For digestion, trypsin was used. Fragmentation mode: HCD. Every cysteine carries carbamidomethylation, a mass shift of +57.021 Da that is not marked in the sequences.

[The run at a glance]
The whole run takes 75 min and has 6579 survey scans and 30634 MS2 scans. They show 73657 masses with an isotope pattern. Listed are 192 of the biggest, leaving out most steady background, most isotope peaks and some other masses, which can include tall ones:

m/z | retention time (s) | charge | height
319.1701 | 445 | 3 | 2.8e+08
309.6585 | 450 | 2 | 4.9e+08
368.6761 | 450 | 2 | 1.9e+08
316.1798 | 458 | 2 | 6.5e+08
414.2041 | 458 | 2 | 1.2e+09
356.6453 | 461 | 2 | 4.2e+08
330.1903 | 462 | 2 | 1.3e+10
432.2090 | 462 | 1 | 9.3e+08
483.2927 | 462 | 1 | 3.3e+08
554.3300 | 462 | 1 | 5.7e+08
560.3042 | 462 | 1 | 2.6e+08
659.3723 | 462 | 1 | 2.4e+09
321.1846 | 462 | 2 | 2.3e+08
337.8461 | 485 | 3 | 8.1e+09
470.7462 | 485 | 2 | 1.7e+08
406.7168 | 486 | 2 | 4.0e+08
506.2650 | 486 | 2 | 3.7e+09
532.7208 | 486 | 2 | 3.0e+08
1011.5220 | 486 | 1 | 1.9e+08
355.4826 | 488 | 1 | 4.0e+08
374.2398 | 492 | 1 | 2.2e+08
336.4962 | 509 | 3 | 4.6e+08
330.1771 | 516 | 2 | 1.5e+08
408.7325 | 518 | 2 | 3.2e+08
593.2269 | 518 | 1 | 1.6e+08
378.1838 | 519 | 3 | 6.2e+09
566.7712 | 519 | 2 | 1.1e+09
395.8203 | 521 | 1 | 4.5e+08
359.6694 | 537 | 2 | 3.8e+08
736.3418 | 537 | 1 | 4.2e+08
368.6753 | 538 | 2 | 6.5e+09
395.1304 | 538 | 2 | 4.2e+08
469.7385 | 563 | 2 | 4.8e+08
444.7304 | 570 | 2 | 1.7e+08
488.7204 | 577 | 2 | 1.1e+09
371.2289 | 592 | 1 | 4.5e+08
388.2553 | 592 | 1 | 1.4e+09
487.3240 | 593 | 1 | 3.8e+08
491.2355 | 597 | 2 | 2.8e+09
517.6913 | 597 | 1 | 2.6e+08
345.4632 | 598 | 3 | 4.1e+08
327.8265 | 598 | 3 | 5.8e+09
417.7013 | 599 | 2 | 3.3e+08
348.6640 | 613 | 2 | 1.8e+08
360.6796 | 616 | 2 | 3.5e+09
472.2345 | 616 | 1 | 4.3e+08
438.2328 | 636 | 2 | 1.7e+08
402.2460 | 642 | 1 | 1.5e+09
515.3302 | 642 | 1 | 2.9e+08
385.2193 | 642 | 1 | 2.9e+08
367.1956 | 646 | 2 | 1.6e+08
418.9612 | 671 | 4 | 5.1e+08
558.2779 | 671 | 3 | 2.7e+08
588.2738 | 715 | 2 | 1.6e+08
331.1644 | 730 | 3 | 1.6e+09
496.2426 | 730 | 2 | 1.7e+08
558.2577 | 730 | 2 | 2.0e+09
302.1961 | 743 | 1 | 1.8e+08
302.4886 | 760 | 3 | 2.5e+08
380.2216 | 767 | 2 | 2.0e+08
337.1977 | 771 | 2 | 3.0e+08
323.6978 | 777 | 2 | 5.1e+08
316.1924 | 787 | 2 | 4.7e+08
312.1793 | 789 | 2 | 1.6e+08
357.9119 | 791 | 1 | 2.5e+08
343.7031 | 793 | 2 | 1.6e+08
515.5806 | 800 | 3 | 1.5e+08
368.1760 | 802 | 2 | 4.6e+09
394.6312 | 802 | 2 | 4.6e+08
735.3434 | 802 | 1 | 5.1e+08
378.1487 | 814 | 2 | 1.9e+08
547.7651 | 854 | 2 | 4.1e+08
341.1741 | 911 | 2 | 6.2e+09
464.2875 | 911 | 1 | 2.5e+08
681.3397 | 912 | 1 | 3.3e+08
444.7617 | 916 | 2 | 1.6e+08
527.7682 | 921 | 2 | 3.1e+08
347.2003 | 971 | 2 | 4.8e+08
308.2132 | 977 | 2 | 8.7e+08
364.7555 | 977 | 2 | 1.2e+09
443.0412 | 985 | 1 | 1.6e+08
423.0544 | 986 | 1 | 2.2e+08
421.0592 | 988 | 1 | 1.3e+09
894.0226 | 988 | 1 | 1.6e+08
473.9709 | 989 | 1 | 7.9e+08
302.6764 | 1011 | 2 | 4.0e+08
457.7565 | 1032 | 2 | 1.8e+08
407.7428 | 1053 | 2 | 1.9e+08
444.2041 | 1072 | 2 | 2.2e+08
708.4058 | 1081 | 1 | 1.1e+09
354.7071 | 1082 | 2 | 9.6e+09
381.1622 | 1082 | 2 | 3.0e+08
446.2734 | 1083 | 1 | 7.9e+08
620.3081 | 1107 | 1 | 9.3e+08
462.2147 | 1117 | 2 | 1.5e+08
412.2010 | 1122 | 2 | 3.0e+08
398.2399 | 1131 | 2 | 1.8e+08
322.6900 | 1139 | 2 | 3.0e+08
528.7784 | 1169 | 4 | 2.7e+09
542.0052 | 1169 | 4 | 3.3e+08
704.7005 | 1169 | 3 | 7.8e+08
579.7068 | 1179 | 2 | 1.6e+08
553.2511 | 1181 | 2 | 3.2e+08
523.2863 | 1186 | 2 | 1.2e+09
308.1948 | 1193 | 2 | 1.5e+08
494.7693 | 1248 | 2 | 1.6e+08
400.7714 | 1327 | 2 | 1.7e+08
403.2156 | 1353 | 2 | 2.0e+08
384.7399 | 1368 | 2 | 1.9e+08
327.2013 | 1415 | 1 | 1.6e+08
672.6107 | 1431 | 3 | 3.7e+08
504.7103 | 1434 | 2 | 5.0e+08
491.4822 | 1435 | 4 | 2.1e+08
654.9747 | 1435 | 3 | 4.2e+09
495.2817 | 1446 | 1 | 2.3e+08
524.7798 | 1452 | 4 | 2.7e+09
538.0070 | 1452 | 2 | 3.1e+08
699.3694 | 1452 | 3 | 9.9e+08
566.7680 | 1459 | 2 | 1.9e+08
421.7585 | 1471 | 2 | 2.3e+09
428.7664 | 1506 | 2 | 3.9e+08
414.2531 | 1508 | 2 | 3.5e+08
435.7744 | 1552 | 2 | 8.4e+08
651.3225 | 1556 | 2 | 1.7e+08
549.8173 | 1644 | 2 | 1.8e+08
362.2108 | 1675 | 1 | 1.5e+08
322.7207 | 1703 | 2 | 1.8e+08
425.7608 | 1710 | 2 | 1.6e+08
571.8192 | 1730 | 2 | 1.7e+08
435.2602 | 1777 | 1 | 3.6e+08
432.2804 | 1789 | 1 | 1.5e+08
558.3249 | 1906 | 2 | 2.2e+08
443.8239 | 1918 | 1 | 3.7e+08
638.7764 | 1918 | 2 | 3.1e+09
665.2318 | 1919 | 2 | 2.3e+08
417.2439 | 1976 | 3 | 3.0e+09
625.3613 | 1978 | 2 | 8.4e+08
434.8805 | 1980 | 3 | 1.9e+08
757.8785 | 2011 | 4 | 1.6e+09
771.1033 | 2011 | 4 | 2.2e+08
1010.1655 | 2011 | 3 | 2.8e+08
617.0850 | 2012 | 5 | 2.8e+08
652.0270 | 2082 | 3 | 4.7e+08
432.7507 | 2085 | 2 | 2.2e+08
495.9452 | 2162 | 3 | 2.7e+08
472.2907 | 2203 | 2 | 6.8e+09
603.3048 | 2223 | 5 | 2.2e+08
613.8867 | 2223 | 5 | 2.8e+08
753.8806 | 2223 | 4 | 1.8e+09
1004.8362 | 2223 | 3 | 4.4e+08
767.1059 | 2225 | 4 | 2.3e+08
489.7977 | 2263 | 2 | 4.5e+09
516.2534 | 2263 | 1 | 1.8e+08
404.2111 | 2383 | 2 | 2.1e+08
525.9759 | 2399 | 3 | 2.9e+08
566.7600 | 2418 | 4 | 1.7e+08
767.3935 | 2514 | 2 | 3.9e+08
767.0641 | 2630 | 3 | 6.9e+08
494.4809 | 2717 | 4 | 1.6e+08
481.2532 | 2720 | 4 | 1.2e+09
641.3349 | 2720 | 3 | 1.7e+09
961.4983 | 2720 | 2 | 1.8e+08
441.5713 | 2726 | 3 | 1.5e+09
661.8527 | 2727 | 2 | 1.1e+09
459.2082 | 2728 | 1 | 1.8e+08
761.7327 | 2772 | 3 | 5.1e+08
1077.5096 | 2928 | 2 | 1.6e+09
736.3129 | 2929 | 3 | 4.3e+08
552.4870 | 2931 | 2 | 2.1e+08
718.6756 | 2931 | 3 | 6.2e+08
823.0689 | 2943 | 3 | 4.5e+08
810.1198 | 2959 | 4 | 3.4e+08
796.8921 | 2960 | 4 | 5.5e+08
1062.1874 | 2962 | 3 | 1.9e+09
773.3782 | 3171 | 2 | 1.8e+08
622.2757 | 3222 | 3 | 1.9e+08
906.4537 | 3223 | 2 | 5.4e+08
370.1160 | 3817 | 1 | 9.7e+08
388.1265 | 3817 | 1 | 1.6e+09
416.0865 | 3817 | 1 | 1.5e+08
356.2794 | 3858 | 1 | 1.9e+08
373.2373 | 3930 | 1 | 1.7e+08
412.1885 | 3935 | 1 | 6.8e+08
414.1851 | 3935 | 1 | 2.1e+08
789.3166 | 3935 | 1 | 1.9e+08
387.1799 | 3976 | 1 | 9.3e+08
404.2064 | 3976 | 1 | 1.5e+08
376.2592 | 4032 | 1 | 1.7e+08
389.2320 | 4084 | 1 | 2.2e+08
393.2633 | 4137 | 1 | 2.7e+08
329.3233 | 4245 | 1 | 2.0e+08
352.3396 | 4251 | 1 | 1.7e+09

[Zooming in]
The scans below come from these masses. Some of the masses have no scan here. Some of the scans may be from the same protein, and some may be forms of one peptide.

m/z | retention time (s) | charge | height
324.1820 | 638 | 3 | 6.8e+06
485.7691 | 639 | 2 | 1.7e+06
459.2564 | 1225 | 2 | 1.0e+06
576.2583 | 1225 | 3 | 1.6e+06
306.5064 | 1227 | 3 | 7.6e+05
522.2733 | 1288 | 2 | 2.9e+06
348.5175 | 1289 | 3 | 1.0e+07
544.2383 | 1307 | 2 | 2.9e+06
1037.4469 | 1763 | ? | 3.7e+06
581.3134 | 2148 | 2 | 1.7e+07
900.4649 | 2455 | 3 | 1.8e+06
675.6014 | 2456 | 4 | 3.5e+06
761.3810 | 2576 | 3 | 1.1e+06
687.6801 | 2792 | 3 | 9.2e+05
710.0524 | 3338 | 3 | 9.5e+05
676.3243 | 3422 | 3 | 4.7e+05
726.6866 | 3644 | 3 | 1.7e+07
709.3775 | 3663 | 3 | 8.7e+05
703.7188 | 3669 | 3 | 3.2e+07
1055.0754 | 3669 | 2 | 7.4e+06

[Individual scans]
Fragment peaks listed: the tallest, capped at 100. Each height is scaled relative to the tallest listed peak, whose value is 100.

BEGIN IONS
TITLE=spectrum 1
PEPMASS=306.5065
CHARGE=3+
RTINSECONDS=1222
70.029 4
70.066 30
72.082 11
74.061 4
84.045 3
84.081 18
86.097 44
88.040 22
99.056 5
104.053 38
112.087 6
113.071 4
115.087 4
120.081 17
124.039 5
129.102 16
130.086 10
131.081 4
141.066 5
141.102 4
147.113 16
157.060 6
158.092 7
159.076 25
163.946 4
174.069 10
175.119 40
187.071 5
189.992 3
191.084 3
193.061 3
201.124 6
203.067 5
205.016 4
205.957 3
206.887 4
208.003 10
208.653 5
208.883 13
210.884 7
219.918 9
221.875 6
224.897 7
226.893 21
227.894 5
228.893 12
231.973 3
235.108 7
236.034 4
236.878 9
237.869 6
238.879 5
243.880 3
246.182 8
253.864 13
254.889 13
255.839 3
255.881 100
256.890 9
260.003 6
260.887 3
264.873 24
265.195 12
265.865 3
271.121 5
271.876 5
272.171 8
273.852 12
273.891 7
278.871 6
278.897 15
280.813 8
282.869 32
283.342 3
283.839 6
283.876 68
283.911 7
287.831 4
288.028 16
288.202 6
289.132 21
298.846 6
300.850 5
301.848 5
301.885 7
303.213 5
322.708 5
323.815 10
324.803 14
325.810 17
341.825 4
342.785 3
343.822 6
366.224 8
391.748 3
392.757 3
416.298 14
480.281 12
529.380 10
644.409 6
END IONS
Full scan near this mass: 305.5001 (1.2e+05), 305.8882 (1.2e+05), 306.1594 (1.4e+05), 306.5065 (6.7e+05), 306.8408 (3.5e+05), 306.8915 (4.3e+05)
Explained peaks: 86.097 imm. L/I, 159.076 a2, 88.040 a1, 84.081 imm. K-NH3, 129.102 y1-H2O, 147.113 y1, 416.298 y3, 265.195 y4^2, 529.380 y4, 130.086 y1-NH3, 366.224 y6^2, 644.409 y5, 112.087 imm. R-NH3, 303.213 y2, 322.708 y5^2, 187.071 b2, 208.653 y3^2, 74.061 y1^2
Peptide: DASDLLRK, almost certain, 99%

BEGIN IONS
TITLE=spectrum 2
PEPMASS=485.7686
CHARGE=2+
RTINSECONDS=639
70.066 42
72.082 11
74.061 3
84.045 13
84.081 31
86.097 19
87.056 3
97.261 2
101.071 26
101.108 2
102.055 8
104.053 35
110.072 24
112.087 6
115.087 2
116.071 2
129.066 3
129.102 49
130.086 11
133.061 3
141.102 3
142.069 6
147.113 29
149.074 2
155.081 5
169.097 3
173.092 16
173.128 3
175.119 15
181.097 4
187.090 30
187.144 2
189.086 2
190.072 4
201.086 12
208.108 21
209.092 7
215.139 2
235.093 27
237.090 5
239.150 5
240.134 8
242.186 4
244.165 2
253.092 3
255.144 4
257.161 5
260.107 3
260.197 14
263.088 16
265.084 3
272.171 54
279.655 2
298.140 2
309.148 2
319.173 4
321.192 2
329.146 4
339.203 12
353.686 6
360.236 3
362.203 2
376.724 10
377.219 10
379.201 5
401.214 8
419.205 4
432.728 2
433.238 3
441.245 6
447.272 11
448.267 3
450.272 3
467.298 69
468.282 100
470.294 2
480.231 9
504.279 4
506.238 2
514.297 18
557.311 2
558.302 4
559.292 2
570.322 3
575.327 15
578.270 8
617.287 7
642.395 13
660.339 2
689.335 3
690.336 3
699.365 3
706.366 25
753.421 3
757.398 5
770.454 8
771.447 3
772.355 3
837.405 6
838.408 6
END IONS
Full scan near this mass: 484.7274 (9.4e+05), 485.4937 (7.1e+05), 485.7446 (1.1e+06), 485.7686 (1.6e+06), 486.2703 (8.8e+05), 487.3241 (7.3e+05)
Explained peaks: 468.282 int KLEP, 272.171 y2, 70.066 imm. P, 84.081 imm. K-NH3, 101.071 imm. Q, 86.097 imm. L/I, 514.297 y4, 173.092 a2, 175.119 y1, 84.045 imm. E-H2O, 642.395 y5, 201.086 b2, 377.219 y6-NH3^2, 376.724 y6-H2O^2, 770.454 y6, 401.214 y3, 102.055 imm. E, 112.087 imm. R-NH3, 441.245 y7-H2O^2, 255.144 y2-NH3, 329.146 b3, 753.421 y6-NH3, 699.365 b6, 570.322 b5, 101.108 imm. K
Peptide: AEQKLEPR, almost certain, 99%
Likely also present: MMMQSGRK/2 at m/z 484.73, with 147.113 y1, 263.088 b2, 360.236 y3, 575.327 y5, 706.366 y6, 837.405 y7

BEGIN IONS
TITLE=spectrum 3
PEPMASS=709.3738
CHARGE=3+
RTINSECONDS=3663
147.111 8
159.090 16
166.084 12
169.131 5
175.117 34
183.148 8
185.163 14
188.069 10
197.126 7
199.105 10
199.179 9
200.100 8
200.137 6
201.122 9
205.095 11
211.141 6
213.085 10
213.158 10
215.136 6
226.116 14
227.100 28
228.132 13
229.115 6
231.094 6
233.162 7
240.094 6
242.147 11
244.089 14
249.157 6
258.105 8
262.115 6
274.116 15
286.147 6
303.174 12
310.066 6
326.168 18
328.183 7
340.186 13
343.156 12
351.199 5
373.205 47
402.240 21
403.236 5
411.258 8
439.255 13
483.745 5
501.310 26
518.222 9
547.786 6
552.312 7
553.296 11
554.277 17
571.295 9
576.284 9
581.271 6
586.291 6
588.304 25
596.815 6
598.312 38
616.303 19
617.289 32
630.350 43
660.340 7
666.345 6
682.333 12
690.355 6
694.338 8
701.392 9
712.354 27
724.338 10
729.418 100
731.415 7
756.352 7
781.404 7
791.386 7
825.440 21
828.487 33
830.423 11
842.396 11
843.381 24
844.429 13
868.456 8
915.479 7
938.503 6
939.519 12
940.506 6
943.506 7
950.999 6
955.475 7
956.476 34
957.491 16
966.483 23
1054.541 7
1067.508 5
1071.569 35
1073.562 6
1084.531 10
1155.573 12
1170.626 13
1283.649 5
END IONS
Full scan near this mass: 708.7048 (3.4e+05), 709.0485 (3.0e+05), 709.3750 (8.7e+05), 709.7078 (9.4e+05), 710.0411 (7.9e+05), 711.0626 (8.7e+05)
Explained peaks: 729.418 y6, 630.350 y5, 1071.569 y9, 956.476 b9, 175.117 y1, 828.487 y7, 617.289 b6, 501.310 y4, 843.381 b8, 402.240 y3, 554.277 int PELVD, 1170.626 y10, 939.519 y8-NH3, 682.333 int PELVDQ, 303.174 y2, 343.156 int VDQ, 553.296 b6-CH4SO, 258.105 int GQ[Deamidated]A, 1054.541 y9-NH3, 328.183 int LVD, 286.147 y2-NH3, 940.506 y17^2
Peptide: VM[Oxidation]GQ[Deamidated]ALPELVDQVVEVVQR, highly likely, 90%

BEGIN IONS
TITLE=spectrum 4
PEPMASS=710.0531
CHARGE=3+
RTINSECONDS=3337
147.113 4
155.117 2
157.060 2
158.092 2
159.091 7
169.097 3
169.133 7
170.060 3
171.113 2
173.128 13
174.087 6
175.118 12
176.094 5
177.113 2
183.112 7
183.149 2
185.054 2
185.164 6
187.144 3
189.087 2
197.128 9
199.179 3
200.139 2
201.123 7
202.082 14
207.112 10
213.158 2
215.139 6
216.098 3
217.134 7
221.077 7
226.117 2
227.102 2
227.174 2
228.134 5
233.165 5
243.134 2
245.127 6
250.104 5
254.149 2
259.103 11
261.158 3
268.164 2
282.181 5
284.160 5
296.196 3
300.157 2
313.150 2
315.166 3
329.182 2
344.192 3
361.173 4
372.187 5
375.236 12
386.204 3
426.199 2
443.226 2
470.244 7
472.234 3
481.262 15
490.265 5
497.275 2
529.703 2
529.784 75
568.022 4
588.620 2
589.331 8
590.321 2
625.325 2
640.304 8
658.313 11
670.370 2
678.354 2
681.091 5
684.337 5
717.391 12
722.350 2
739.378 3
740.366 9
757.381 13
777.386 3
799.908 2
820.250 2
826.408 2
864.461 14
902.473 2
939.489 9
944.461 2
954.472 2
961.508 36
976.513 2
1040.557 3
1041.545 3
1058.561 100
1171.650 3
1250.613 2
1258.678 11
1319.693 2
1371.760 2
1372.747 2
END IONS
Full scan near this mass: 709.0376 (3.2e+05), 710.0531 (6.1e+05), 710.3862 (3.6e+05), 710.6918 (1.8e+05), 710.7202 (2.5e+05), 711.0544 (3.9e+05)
Explained peaks: 1058.561 y9, 529.784 y9^2, 961.508 y8, 481.262 y8^2, 864.461 y7, 202.082 b2, 173.128 int IS-CO, 757.381 b8, 717.391 y6, 375.236 y3, 175.118 y1, 1258.678 y11, 259.103 b3, 658.313 b7, 939.489 b10-H2O, 589.331 y5, 640.304 b7-H2O, 183.112 int IS-H2O, 201.123 int IS, 185.164 int VI-CO, 245.127 y2-NH3, 174.087 a2, 228.134 int QV, 490.265 y4, 372.187 b4, 684.337 int PPFQVD, 739.378 b8-H2O, 216.098 int SQ, 315.166 int SQV, 1171.650 y10, 1041.545 y9-NH3, 1040.557 y9-H2O, 344.192 a4, 386.204 int ASQV, 443.226 b5, 426.199 b5-NH3, 200.139 int QV-CO, 1371.760 y12, 171.113 int GL, 185.054 b2-NH3, 213.158 int VI, 158.092 y1-NH3, 329.182 int SGLA
Peptide: NSGLASQVISIPPFQVDLSR, almost certain, 99%

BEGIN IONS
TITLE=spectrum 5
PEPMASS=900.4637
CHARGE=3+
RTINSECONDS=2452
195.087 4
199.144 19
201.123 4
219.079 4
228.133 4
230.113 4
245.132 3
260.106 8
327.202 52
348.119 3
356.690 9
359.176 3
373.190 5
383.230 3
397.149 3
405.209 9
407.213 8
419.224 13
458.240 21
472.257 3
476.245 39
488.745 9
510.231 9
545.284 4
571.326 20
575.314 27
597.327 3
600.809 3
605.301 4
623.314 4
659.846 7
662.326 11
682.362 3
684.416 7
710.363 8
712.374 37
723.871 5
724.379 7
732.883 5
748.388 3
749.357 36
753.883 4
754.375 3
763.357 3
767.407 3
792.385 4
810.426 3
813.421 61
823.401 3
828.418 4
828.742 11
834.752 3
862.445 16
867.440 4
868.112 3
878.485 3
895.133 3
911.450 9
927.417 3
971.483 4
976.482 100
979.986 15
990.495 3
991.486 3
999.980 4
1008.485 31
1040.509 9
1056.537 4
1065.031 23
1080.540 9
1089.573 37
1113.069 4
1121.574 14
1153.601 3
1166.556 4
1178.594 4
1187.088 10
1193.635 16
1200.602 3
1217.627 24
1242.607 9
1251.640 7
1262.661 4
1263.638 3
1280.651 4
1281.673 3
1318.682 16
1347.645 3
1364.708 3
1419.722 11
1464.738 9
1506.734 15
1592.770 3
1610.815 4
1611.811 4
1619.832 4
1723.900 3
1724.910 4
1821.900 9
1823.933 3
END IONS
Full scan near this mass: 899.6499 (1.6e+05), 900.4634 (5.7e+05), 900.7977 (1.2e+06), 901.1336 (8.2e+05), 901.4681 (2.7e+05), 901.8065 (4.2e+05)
Explained peaks: 976.482 y8, 813.421 y7, 327.202 b3, 476.245 y4, 712.374 y6, 1089.573 y9, 1008.485 y18^2, 575.314 y5, 1217.627 y10, 1065.031 y19^2, 458.240 b4, 571.326 b5, 199.144 b2, 1318.682 y11, 862.445 b16^2, 1193.635 b11, 1506.734 y13, 979.986 y17^2, 1121.574 y20^2, 1419.722 y12, 1187.088 y21^2, 1821.900 y16, 488.745 y8^2, 356.690 y6^2, 1464.738 b14-H2O, 1242.607 y22-NH3^2, 405.209 y3, 1080.540 b10, 911.450 y16^2, 710.363 y12^2, 260.106 int QM, 407.213 y7^2, 659.846 y11^2, 684.416 b6, 373.190 int QML, 732.883 b14-H2O^2, 1262.661 b12-H2O, 1724.910 b16 M+1, 230.113 y4-NH3^2, 867.440 y23^3, 1611.811 b15 M+1, 228.133 int VQ, 1619.832 y14, 999.980 y18-NH3^2, 1610.815 b15, 1178.594 y21-NH3^2, 201.123 int LS, 195.087 int GH, 1280.651 b12, 545.284 y9^2, 753.883 y13^2, 1113.069 y20-NH3^2, 472.257 int VQML, 1200.602 y10-NH3, 682.362 b13-H2O^2, 878.485 b8, 1263.638 b12-NH3, 359.176 int VQM, 810.426 y14^2, 597.327 b11^2, 1723.900 b16, 600.809 y10-NH3^2, 245.132 int ML
Peptide: VVQMLLGHSDLSTTQIYTHVATER, almost certain, 99%

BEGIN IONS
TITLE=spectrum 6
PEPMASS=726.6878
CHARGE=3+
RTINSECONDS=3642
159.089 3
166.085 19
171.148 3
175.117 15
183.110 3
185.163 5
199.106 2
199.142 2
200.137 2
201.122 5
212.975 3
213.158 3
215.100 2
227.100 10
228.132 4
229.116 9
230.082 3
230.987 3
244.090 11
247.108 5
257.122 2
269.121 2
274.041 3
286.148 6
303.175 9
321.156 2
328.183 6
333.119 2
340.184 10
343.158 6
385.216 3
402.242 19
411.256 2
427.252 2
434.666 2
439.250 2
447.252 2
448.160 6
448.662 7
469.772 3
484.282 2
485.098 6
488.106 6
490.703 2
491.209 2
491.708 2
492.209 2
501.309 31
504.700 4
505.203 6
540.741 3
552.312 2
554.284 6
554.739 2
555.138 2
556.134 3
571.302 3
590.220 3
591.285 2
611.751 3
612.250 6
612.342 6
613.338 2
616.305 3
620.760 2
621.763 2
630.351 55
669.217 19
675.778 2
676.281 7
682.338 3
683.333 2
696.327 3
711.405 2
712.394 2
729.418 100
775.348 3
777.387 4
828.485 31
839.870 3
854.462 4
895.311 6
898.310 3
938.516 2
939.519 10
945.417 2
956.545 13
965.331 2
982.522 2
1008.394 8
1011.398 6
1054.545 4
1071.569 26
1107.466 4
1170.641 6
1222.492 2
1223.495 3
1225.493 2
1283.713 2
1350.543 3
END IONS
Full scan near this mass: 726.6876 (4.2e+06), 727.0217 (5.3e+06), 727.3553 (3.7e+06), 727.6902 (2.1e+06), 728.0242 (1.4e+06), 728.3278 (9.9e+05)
Explained peaks: nothing assigned
Peptide: none found

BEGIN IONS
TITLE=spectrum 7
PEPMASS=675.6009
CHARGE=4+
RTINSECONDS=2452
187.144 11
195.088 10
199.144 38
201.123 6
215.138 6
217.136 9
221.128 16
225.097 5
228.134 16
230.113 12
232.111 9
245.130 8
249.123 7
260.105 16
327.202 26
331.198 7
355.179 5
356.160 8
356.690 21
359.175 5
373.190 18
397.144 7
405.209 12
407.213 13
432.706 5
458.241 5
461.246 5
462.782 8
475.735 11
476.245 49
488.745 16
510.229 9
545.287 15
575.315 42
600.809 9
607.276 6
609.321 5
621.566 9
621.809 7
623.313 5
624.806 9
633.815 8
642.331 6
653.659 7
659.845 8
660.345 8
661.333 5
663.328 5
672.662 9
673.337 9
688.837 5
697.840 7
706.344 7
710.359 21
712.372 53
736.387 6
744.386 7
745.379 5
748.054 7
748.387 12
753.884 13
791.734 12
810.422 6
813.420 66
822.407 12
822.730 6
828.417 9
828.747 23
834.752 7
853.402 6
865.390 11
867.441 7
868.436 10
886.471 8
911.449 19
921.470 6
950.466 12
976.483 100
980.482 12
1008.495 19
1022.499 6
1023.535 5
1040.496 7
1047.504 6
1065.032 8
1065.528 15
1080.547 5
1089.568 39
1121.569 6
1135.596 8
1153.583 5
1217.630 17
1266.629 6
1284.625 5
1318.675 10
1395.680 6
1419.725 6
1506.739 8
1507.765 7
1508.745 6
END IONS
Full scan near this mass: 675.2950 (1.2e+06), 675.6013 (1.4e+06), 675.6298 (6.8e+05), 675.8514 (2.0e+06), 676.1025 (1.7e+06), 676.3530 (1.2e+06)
Same neutral mass as scan 5, in a different charge state and at about the same time. Recurring here: that scan's y13, y13^2, y14^2, y16^2, y18^2, y19^2, y20^2 and y23^3.
Explained peaks: 976.483 y8, 813.420 y7, 712.372 y6, 476.245 y4, 575.315 y5, 1089.568 y9, 199.144 b2, 327.202 b3, 710.359 y12^2, 356.690 y6^2, 1008.495 y18^2, 911.449 y16^2, 373.190 int QML, 1217.630 y10, 228.134 int VQ, 260.105 int QM, 488.745 y8^2, 1065.528 y19^2 M+1, 545.287 y9^2, 753.884 y13^2, 407.213 y7^2, 230.113 y4-NH3^2, 791.734 y21^3, 405.209 y3, 748.387 y20^3 M+1, 1318.675 y11, 195.088 int GH, 672.662 y18^3, 217.136 int ML-CO, 600.809 y10-NH3^2, 232.111 int QM-CO, 660.345 y11^2 M+1, 245.130 int ML, 1065.032 y19^2, 1506.739 y13, 659.845 y11^2, 653.659 y17^3, 397.144 int GHSD, 867.441 y23^3, 748.054 y20^3, 810.422 y14^2, 201.123 int LS, 1419.725 y12, 1121.569 y20^2, 458.241 b4, 359.175 int VQM, 1080.547 b10, 609.321 y10^2, 225.097 int HS
Peptide: VVQMLLGHSDLSTTQIYTHVATER, almost certain, 99%

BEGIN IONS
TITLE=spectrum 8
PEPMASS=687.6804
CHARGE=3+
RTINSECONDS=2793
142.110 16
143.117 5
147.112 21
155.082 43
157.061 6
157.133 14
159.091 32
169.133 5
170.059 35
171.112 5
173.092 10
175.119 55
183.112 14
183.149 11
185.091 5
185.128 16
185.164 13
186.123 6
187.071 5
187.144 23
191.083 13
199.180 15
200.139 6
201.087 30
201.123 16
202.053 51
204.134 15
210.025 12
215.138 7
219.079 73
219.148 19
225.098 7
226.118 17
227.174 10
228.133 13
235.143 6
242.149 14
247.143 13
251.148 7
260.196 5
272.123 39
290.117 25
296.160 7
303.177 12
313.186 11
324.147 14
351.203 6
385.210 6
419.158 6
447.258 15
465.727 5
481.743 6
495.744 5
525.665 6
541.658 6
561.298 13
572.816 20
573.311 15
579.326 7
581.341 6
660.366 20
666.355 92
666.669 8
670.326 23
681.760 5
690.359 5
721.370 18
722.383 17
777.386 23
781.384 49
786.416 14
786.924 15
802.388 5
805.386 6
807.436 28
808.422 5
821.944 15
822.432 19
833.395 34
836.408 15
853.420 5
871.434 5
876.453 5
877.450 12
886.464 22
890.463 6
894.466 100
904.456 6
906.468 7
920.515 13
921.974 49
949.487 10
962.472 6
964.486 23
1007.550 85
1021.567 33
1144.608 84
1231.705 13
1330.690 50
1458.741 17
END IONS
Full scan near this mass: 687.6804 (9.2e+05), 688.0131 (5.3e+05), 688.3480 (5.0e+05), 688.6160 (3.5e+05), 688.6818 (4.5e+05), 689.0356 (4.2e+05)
Explained peaks: 894.466 y8, 666.355 y6, 1007.550 y9, 1144.608 y10, 219.079 b2, 175.119 y1, 1330.690 y11, 781.384 y7, 921.974 y16^2, 155.082 b2-CH4SO, 272.123 int AEA, 159.091 imm. W, 201.087 int AE, 290.117 b3, 886.464 y15^2, 572.816 y10^2, 721.370 y12-NH3^2, 226.118 b3-CH4SO, 1458.741 y12, 185.128 int AL, 821.944 y14^2, 199.180 int LL-CO, 786.924 y13^2 M+1, 324.147 int WH, 786.416 y13^2, 157.133 int AL-CO, 242.149 int LQ, 191.083 a2, 877.450 y8-NH3, 313.186 int ALQ, 173.092 int AE-CO, 227.174 int LL, 579.326 y5, 251.148 int HL, 385.210 int AEAL, 419.158 b4, 853.420 b16-H2O^2, 876.453 y8-H2O
Peptide: AM[Oxidation]AEALQWHLLDSGAIYR, almost certain, 99%

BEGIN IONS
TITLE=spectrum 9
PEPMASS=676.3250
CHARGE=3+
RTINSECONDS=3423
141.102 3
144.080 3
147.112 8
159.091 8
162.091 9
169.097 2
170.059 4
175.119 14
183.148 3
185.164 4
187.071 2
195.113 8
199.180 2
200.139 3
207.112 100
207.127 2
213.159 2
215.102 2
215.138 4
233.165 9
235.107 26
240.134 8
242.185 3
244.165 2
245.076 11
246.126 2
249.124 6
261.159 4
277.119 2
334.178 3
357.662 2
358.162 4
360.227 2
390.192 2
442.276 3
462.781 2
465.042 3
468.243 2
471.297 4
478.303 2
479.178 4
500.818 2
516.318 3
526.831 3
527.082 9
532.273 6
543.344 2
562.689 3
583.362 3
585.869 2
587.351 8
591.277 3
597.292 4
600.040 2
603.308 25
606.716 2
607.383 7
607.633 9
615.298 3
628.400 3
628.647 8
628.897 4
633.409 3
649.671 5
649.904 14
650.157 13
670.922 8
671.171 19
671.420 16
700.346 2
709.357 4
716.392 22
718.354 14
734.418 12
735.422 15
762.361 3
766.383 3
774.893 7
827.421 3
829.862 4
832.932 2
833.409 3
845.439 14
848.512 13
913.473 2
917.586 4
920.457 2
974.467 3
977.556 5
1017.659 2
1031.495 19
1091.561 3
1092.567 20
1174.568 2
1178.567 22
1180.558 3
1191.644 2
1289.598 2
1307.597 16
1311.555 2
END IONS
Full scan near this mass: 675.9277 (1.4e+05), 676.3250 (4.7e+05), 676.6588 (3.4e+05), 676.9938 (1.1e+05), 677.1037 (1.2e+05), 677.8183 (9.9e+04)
Explained peaks: 207.112 a2, 235.107 b2, 603.308 y5, 716.392 y6, 1178.567 y10, 1031.495 y9, 1307.597 y11, 718.354 y12^2, 845.439 y7, 245.076 y2-H2O, 774.893 y13^2, 249.124 int FE-CO, 532.273 y4, 709.357 y12-H2O^2, 479.178 b4, 358.162 y3-H2O, 827.421 y7-H2O, 974.467 y8, 242.185 int IK, 766.383 y13-NH3^2, 1289.598 y11-H2O, 277.119 int FE, 187.071 int GE, 1311.555 b11
Peptide: SFEDIKEFGEEIARLQ[Deamidated]D, highly likely, 95%

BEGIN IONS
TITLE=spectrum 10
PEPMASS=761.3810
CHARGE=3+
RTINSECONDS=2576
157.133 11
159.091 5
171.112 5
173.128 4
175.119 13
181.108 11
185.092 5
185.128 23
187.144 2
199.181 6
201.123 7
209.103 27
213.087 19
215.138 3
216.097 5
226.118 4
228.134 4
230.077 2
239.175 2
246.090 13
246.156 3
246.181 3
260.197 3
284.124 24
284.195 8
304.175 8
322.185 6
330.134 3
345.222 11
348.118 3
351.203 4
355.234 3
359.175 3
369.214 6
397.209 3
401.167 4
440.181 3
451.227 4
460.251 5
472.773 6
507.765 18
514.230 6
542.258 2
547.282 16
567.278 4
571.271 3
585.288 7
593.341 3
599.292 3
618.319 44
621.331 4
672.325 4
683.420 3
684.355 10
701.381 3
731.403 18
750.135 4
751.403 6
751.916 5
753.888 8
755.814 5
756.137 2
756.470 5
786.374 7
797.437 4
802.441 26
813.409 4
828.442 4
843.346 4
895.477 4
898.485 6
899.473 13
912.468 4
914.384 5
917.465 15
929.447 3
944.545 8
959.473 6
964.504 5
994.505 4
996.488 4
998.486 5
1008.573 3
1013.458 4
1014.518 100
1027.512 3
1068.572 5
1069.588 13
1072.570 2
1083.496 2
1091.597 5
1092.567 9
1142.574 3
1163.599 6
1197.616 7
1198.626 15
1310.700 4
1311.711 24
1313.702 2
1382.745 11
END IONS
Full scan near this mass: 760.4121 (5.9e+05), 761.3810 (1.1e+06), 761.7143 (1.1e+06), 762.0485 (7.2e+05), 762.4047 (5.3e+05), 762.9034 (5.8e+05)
Explained peaks: 1014.518 y10, 618.319 y6, 802.441 y8, 284.124 int APD, 185.128 b2, 213.087 int PD, 507.765 y10^2, 731.403 y7, 547.282 y5, 917.465 y9, 175.119 y1, 345.222 y3, 157.133 a2, 684.355 b7, 284.195 b3, 585.288 b6, 185.092 int PD-CO, 171.112 int AV, 460.251 y4, 567.278 b6-H2O, 797.437 b8, 912.468 b9, 401.167 int VADD, 226.118 int GAP, 397.209 int PDAI, 1142.574 y12, 355.234 b4, 246.156 y2, 230.077 int DN
Peptide: LAVADDVIDNNGAPDAIASDVAR, almost certain, 99%

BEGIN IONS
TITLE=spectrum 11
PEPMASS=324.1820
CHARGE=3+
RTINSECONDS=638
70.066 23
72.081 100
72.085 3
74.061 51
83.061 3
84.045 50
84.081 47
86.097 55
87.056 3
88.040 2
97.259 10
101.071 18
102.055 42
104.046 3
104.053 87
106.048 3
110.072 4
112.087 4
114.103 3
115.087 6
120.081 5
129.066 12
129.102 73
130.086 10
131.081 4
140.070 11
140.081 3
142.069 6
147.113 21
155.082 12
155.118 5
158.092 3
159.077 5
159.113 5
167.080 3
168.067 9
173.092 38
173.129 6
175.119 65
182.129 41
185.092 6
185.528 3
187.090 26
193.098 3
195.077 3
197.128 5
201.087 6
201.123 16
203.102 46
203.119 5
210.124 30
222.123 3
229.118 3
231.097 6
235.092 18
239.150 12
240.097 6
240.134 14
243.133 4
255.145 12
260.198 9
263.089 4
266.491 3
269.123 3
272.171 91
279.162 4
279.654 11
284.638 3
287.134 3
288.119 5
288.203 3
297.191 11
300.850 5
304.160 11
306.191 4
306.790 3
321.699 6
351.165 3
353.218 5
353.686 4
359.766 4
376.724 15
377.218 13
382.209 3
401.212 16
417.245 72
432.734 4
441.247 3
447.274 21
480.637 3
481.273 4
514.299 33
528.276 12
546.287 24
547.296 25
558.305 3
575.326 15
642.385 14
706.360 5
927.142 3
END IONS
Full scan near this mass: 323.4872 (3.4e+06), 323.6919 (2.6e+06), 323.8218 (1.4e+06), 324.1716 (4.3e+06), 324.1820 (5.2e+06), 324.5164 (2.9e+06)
The same neutral mass as scan 2, in a different charge state and at about the same time. Shared peaks include that scan's b2, y1, y2, y3, y4 and y5.
Explained peaks: 272.171 y2, 175.119 y1, 86.097 imm. L/I, 84.045 imm. E-H2O, 84.081 imm. K-NH3, 102.055 imm. E, 173.092 a2, 514.299 y4, 70.066 imm. P, 101.071 imm. Q, 401.212 y3, 376.724 y6-H2O^2, 642.385 y5, 377.218 y6-NH3^2, 255.145 y2-NH3, 321.699 y5^2, 201.087 b2, 112.087 imm. R-NH3, 441.247 y7-H2O^2, 158.092 y1-NH3
Peptide: AEQKLEPR, almost certain, 99%

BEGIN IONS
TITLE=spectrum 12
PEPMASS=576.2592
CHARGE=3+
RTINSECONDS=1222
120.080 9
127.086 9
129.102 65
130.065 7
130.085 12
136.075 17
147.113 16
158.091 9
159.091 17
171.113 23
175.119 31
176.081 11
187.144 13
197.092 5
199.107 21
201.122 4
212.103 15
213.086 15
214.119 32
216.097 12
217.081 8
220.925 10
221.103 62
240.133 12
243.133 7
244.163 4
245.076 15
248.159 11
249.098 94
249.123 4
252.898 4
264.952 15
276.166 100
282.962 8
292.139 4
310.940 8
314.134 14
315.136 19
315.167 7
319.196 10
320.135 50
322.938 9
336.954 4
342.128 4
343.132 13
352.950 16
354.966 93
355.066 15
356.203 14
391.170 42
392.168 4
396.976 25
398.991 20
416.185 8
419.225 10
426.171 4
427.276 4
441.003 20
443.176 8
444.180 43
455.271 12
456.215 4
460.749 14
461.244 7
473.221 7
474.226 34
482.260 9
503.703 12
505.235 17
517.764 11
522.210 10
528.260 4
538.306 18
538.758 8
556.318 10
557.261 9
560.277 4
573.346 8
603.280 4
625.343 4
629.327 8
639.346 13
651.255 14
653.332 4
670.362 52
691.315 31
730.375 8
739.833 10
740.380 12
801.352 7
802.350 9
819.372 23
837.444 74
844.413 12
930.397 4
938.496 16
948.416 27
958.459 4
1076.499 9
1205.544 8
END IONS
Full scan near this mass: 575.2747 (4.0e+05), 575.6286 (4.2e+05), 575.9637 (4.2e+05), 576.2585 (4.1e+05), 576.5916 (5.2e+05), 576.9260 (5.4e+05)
Explained peaks: 276.166 y2, 249.098 b2, 221.103 a2, 320.135 b3, 391.170 b4, 691.315 y5, 175.119 y1, 948.416 y7, 819.372 y6, 159.091 imm. W, 505.235 y4, 651.255 b6, 522.210 b5, 739.833 y12^2, 802.350 y6-NH3, 158.091 y1-NH3, 538.758 y8^2, 1205.544 y9, 930.397 y7-H2O, 603.280 y9^2, 292.139 a3
Peptide: [Gln->pyro-Glu]-QHAAMEKEQWNDTR, almost certain, 99%

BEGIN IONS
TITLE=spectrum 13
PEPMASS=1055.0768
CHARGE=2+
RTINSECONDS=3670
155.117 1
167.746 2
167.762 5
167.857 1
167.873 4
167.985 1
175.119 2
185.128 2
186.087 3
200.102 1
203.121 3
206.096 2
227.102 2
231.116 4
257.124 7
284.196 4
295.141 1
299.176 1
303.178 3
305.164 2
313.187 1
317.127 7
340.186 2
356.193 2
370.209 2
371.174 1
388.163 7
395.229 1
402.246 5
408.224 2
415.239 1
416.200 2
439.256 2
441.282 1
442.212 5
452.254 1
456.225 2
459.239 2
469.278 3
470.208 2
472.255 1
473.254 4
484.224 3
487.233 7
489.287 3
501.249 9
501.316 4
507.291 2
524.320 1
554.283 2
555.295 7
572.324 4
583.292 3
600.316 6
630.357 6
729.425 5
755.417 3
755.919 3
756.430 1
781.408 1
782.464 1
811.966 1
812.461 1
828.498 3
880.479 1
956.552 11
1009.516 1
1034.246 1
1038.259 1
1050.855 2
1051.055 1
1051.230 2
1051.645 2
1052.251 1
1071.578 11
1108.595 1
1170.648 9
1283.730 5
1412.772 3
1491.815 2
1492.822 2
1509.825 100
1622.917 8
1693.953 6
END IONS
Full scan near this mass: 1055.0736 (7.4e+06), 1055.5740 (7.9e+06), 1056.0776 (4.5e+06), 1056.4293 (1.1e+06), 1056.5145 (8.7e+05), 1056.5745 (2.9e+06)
Relative to scan 3, the neutral mass is about 16.96 Da lighter. Recurring here: that scan's y2, y3, y4, y5, y6, y7, y9 and y10. Moved by the same mass: scan 3's b6 to 600.316.
Explained peaks: 1509.825 y13, 1071.578 y9, 956.552 y8, 1170.648 y10, 1622.917 y14, 388.163 int MGQA, 487.233 b5, 317.127 int MGQ, 257.124 int GQA, 600.316 b6, 1693.953 y15, 630.357 y5, 1283.730 y11, 729.425 y6, 402.246 y3, 501.316 y4, 572.324 a6, 231.116 b2, 583.292 b6-NH3, 186.087 int GQ, 203.121 a2, 755.919 y13^2 M+1, 303.178 y2, 755.417 y13^2, 828.498 y7, 1412.772 y12, 1492.822 y13-H2O M+1, 470.208 b5-NH3, 340.186 int LPE, 459.239 a5, 175.119 y1, 370.209 int GQAL, 439.256 int PELV, 416.200 b4, 185.128 int AL, 227.102 int PE, 554.283 int PELVD, 1491.815 y13-H2O, 812.461 y14^2 M+1, 200.102 int QA, 313.187 int QAL, 811.966 y14^2
Peptide: VMGQALPELVDQVVEVVQR, almost certain, 99%

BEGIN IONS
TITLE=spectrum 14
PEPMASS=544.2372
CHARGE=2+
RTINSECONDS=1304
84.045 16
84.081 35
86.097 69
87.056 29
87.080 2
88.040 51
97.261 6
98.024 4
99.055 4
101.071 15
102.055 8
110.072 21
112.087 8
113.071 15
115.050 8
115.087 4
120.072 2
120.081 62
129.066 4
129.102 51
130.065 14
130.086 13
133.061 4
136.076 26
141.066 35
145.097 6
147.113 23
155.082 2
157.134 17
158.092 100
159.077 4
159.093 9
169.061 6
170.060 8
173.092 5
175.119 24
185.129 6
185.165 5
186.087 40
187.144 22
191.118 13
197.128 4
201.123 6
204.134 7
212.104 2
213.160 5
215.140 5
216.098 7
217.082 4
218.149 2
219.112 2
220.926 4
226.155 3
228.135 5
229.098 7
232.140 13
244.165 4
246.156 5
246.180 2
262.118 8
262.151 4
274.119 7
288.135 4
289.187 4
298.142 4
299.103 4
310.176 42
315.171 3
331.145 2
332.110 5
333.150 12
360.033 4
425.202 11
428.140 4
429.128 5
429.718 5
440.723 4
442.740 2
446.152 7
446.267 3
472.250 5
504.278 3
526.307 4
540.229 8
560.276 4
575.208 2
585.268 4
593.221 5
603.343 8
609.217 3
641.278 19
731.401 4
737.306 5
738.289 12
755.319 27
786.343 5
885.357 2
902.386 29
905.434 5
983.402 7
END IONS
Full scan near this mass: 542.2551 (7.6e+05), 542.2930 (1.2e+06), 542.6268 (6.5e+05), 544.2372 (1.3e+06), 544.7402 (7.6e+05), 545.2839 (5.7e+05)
Explained peaks: 158.092 a2, 120.081 imm. F, 129.102 y1-H2O, 88.040 imm. D, 310.176 y2, 186.087 b2, 84.081 imm. K-NH3, 902.386 y7, 87.056 a1, 755.319 y6, 136.076 imm. Y, 147.113 y1, 641.278 y5, 130.086 y1-NH3, 738.289 y6-NH3, 425.202 y3, 540.229 y4, 446.152 int NTDD, 169.061 b2-NH3, 332.110 int TDD, 737.306 y6-H2O, 885.357 y7-NH3
Peptide: NAFNTDDYK, almost certain, 99%

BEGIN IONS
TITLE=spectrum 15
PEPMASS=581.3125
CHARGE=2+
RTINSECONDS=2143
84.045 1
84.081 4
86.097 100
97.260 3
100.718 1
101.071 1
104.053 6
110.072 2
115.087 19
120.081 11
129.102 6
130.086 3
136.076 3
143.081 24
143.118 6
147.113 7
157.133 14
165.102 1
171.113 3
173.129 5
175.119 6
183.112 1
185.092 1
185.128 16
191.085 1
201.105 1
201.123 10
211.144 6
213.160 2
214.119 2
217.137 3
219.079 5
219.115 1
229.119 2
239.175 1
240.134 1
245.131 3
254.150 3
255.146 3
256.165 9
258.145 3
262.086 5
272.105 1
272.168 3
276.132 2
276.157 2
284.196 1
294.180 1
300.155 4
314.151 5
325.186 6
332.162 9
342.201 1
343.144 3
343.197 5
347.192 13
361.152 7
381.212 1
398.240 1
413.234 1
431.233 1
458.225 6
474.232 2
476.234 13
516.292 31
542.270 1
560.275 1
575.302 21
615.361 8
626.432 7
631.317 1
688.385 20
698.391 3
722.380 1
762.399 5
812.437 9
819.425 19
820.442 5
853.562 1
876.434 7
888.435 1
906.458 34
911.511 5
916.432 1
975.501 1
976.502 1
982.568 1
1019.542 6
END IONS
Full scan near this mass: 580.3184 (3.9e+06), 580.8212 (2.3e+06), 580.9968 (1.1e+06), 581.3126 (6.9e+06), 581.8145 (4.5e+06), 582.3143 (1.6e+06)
Explained peaks: 86.097 imm. L/I, 906.458 y8, 143.081 b2, 575.302 y5, 688.385 y6, 115.087 a2, 819.425 y7, 185.128 int AL, 157.133 int AL-CO, 476.234 y4, 347.192 y3, 201.123 int LS, 256.165 b3, 332.162 int LSM, 147.113 y1, 104.053 imm. M, 1019.542 y9, 129.102 y1-H2O, 325.186 b4-H2O, 458.225 y4-H2O, 173.129 int LS-CO, 219.079 int SM, 314.151 int LSM-H2O, 343.197 b4, 84.081 imm. K-NH3, 300.155 int VQ[Deamidated]A, 217.137 int MI-CO, 245.131 int MI, 258.145 y2-H2O, 130.086 y1-NH3, 213.160 int IV, 474.232 b5, 276.157 y2, 229.119 int VQ[Deamidated], 342.201 int IVQ[Deamidated], 191.085 int SM-CO, 183.112 int LS-H2O, 431.233 int SMIV, 84.045 imm. E-H2O
Peptide: AALSMIVQ[Deamidated]AEK, almost certain, 99%

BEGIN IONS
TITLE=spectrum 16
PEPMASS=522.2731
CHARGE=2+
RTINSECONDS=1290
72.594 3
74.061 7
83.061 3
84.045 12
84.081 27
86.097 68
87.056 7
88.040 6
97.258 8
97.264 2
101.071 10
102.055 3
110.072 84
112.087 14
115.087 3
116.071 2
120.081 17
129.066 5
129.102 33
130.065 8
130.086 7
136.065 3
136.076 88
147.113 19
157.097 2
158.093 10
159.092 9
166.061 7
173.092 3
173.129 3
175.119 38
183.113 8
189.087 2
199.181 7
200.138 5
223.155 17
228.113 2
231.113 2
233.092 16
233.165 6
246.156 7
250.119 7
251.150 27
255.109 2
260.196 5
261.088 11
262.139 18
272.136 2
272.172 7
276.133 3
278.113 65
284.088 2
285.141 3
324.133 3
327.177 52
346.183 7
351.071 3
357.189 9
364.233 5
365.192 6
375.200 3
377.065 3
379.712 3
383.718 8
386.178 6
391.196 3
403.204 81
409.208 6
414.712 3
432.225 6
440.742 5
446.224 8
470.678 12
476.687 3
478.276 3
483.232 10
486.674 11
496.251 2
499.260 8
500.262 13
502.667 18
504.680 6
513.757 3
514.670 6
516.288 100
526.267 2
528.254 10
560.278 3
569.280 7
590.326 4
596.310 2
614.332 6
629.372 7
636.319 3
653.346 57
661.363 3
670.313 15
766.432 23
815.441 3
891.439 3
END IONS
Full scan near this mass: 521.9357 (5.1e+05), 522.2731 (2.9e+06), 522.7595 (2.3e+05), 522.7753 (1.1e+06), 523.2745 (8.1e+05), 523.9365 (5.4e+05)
Explained peaks: 516.288 y5, 136.076 imm. Y, 110.072 imm. H, 403.204 y4, 86.097 imm. L/I, 278.113 b2, 653.346 y6, 327.177 y6^2, 175.119 y1, 251.150 int LH, 766.432 y7, 223.155 int LH-CO, 112.087 imm. R-NH3, 500.262 a4, 261.088 b2-NH3, 158.093 y1-NH3, 528.254 b4, 499.260 y5-NH3, 383.718 y7^2, 87.056 imm. N, 346.183 y3, 250.119 a2, 432.225 y8-NH3^2, 365.192 int NLH, 386.178 y4-NH3, 440.742 y8^2, 364.233 int LHL, 391.196 b3, 636.319 y6-NH3, 513.757 precursor-NH3^2, 478.276 int NLHL, 272.136 y2-NH3
Peptide: YNLHLGGNR, almost certain, 99%

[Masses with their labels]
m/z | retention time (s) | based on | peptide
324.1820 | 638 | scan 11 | AEQKLEPR
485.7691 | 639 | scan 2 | AEQKLEPR
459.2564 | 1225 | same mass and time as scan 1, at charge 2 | DASDLLRK
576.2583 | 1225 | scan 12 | [Gln->pyro-Glu]-QHAAMEKEQWNDTR
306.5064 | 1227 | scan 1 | DASDLLRK
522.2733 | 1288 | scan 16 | YNLHLGGNR
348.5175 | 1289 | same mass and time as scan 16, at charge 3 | YNLHLGGNR
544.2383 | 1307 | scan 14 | NAFNTDDYK
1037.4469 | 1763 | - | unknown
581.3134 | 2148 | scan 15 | AALSMIVQ[Deamidated]AEK
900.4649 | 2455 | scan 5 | VVQMLLGHSDLSTTQIYTHVATER
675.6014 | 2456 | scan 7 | VVQMLLGHSDLSTTQIYTHVATER
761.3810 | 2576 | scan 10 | LAVADDVIDNNGAPDAIASDVAR
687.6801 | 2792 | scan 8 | AM[Oxidation]AEALQWHLLDSGAIYR
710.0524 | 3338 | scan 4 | NSGLASQVISIPPFQVDLSR
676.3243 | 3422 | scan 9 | SFEDIKEFGEEIARLQ[Deamidated]D
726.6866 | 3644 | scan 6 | unknown
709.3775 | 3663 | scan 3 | VM[Oxidation]GQ[Deamidated]ALPELVDQVVEVVQR
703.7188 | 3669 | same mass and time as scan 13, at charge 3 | VMGQALPELVDQVVEVVQR
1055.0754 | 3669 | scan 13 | VMGQALPELVDQVVEVVQR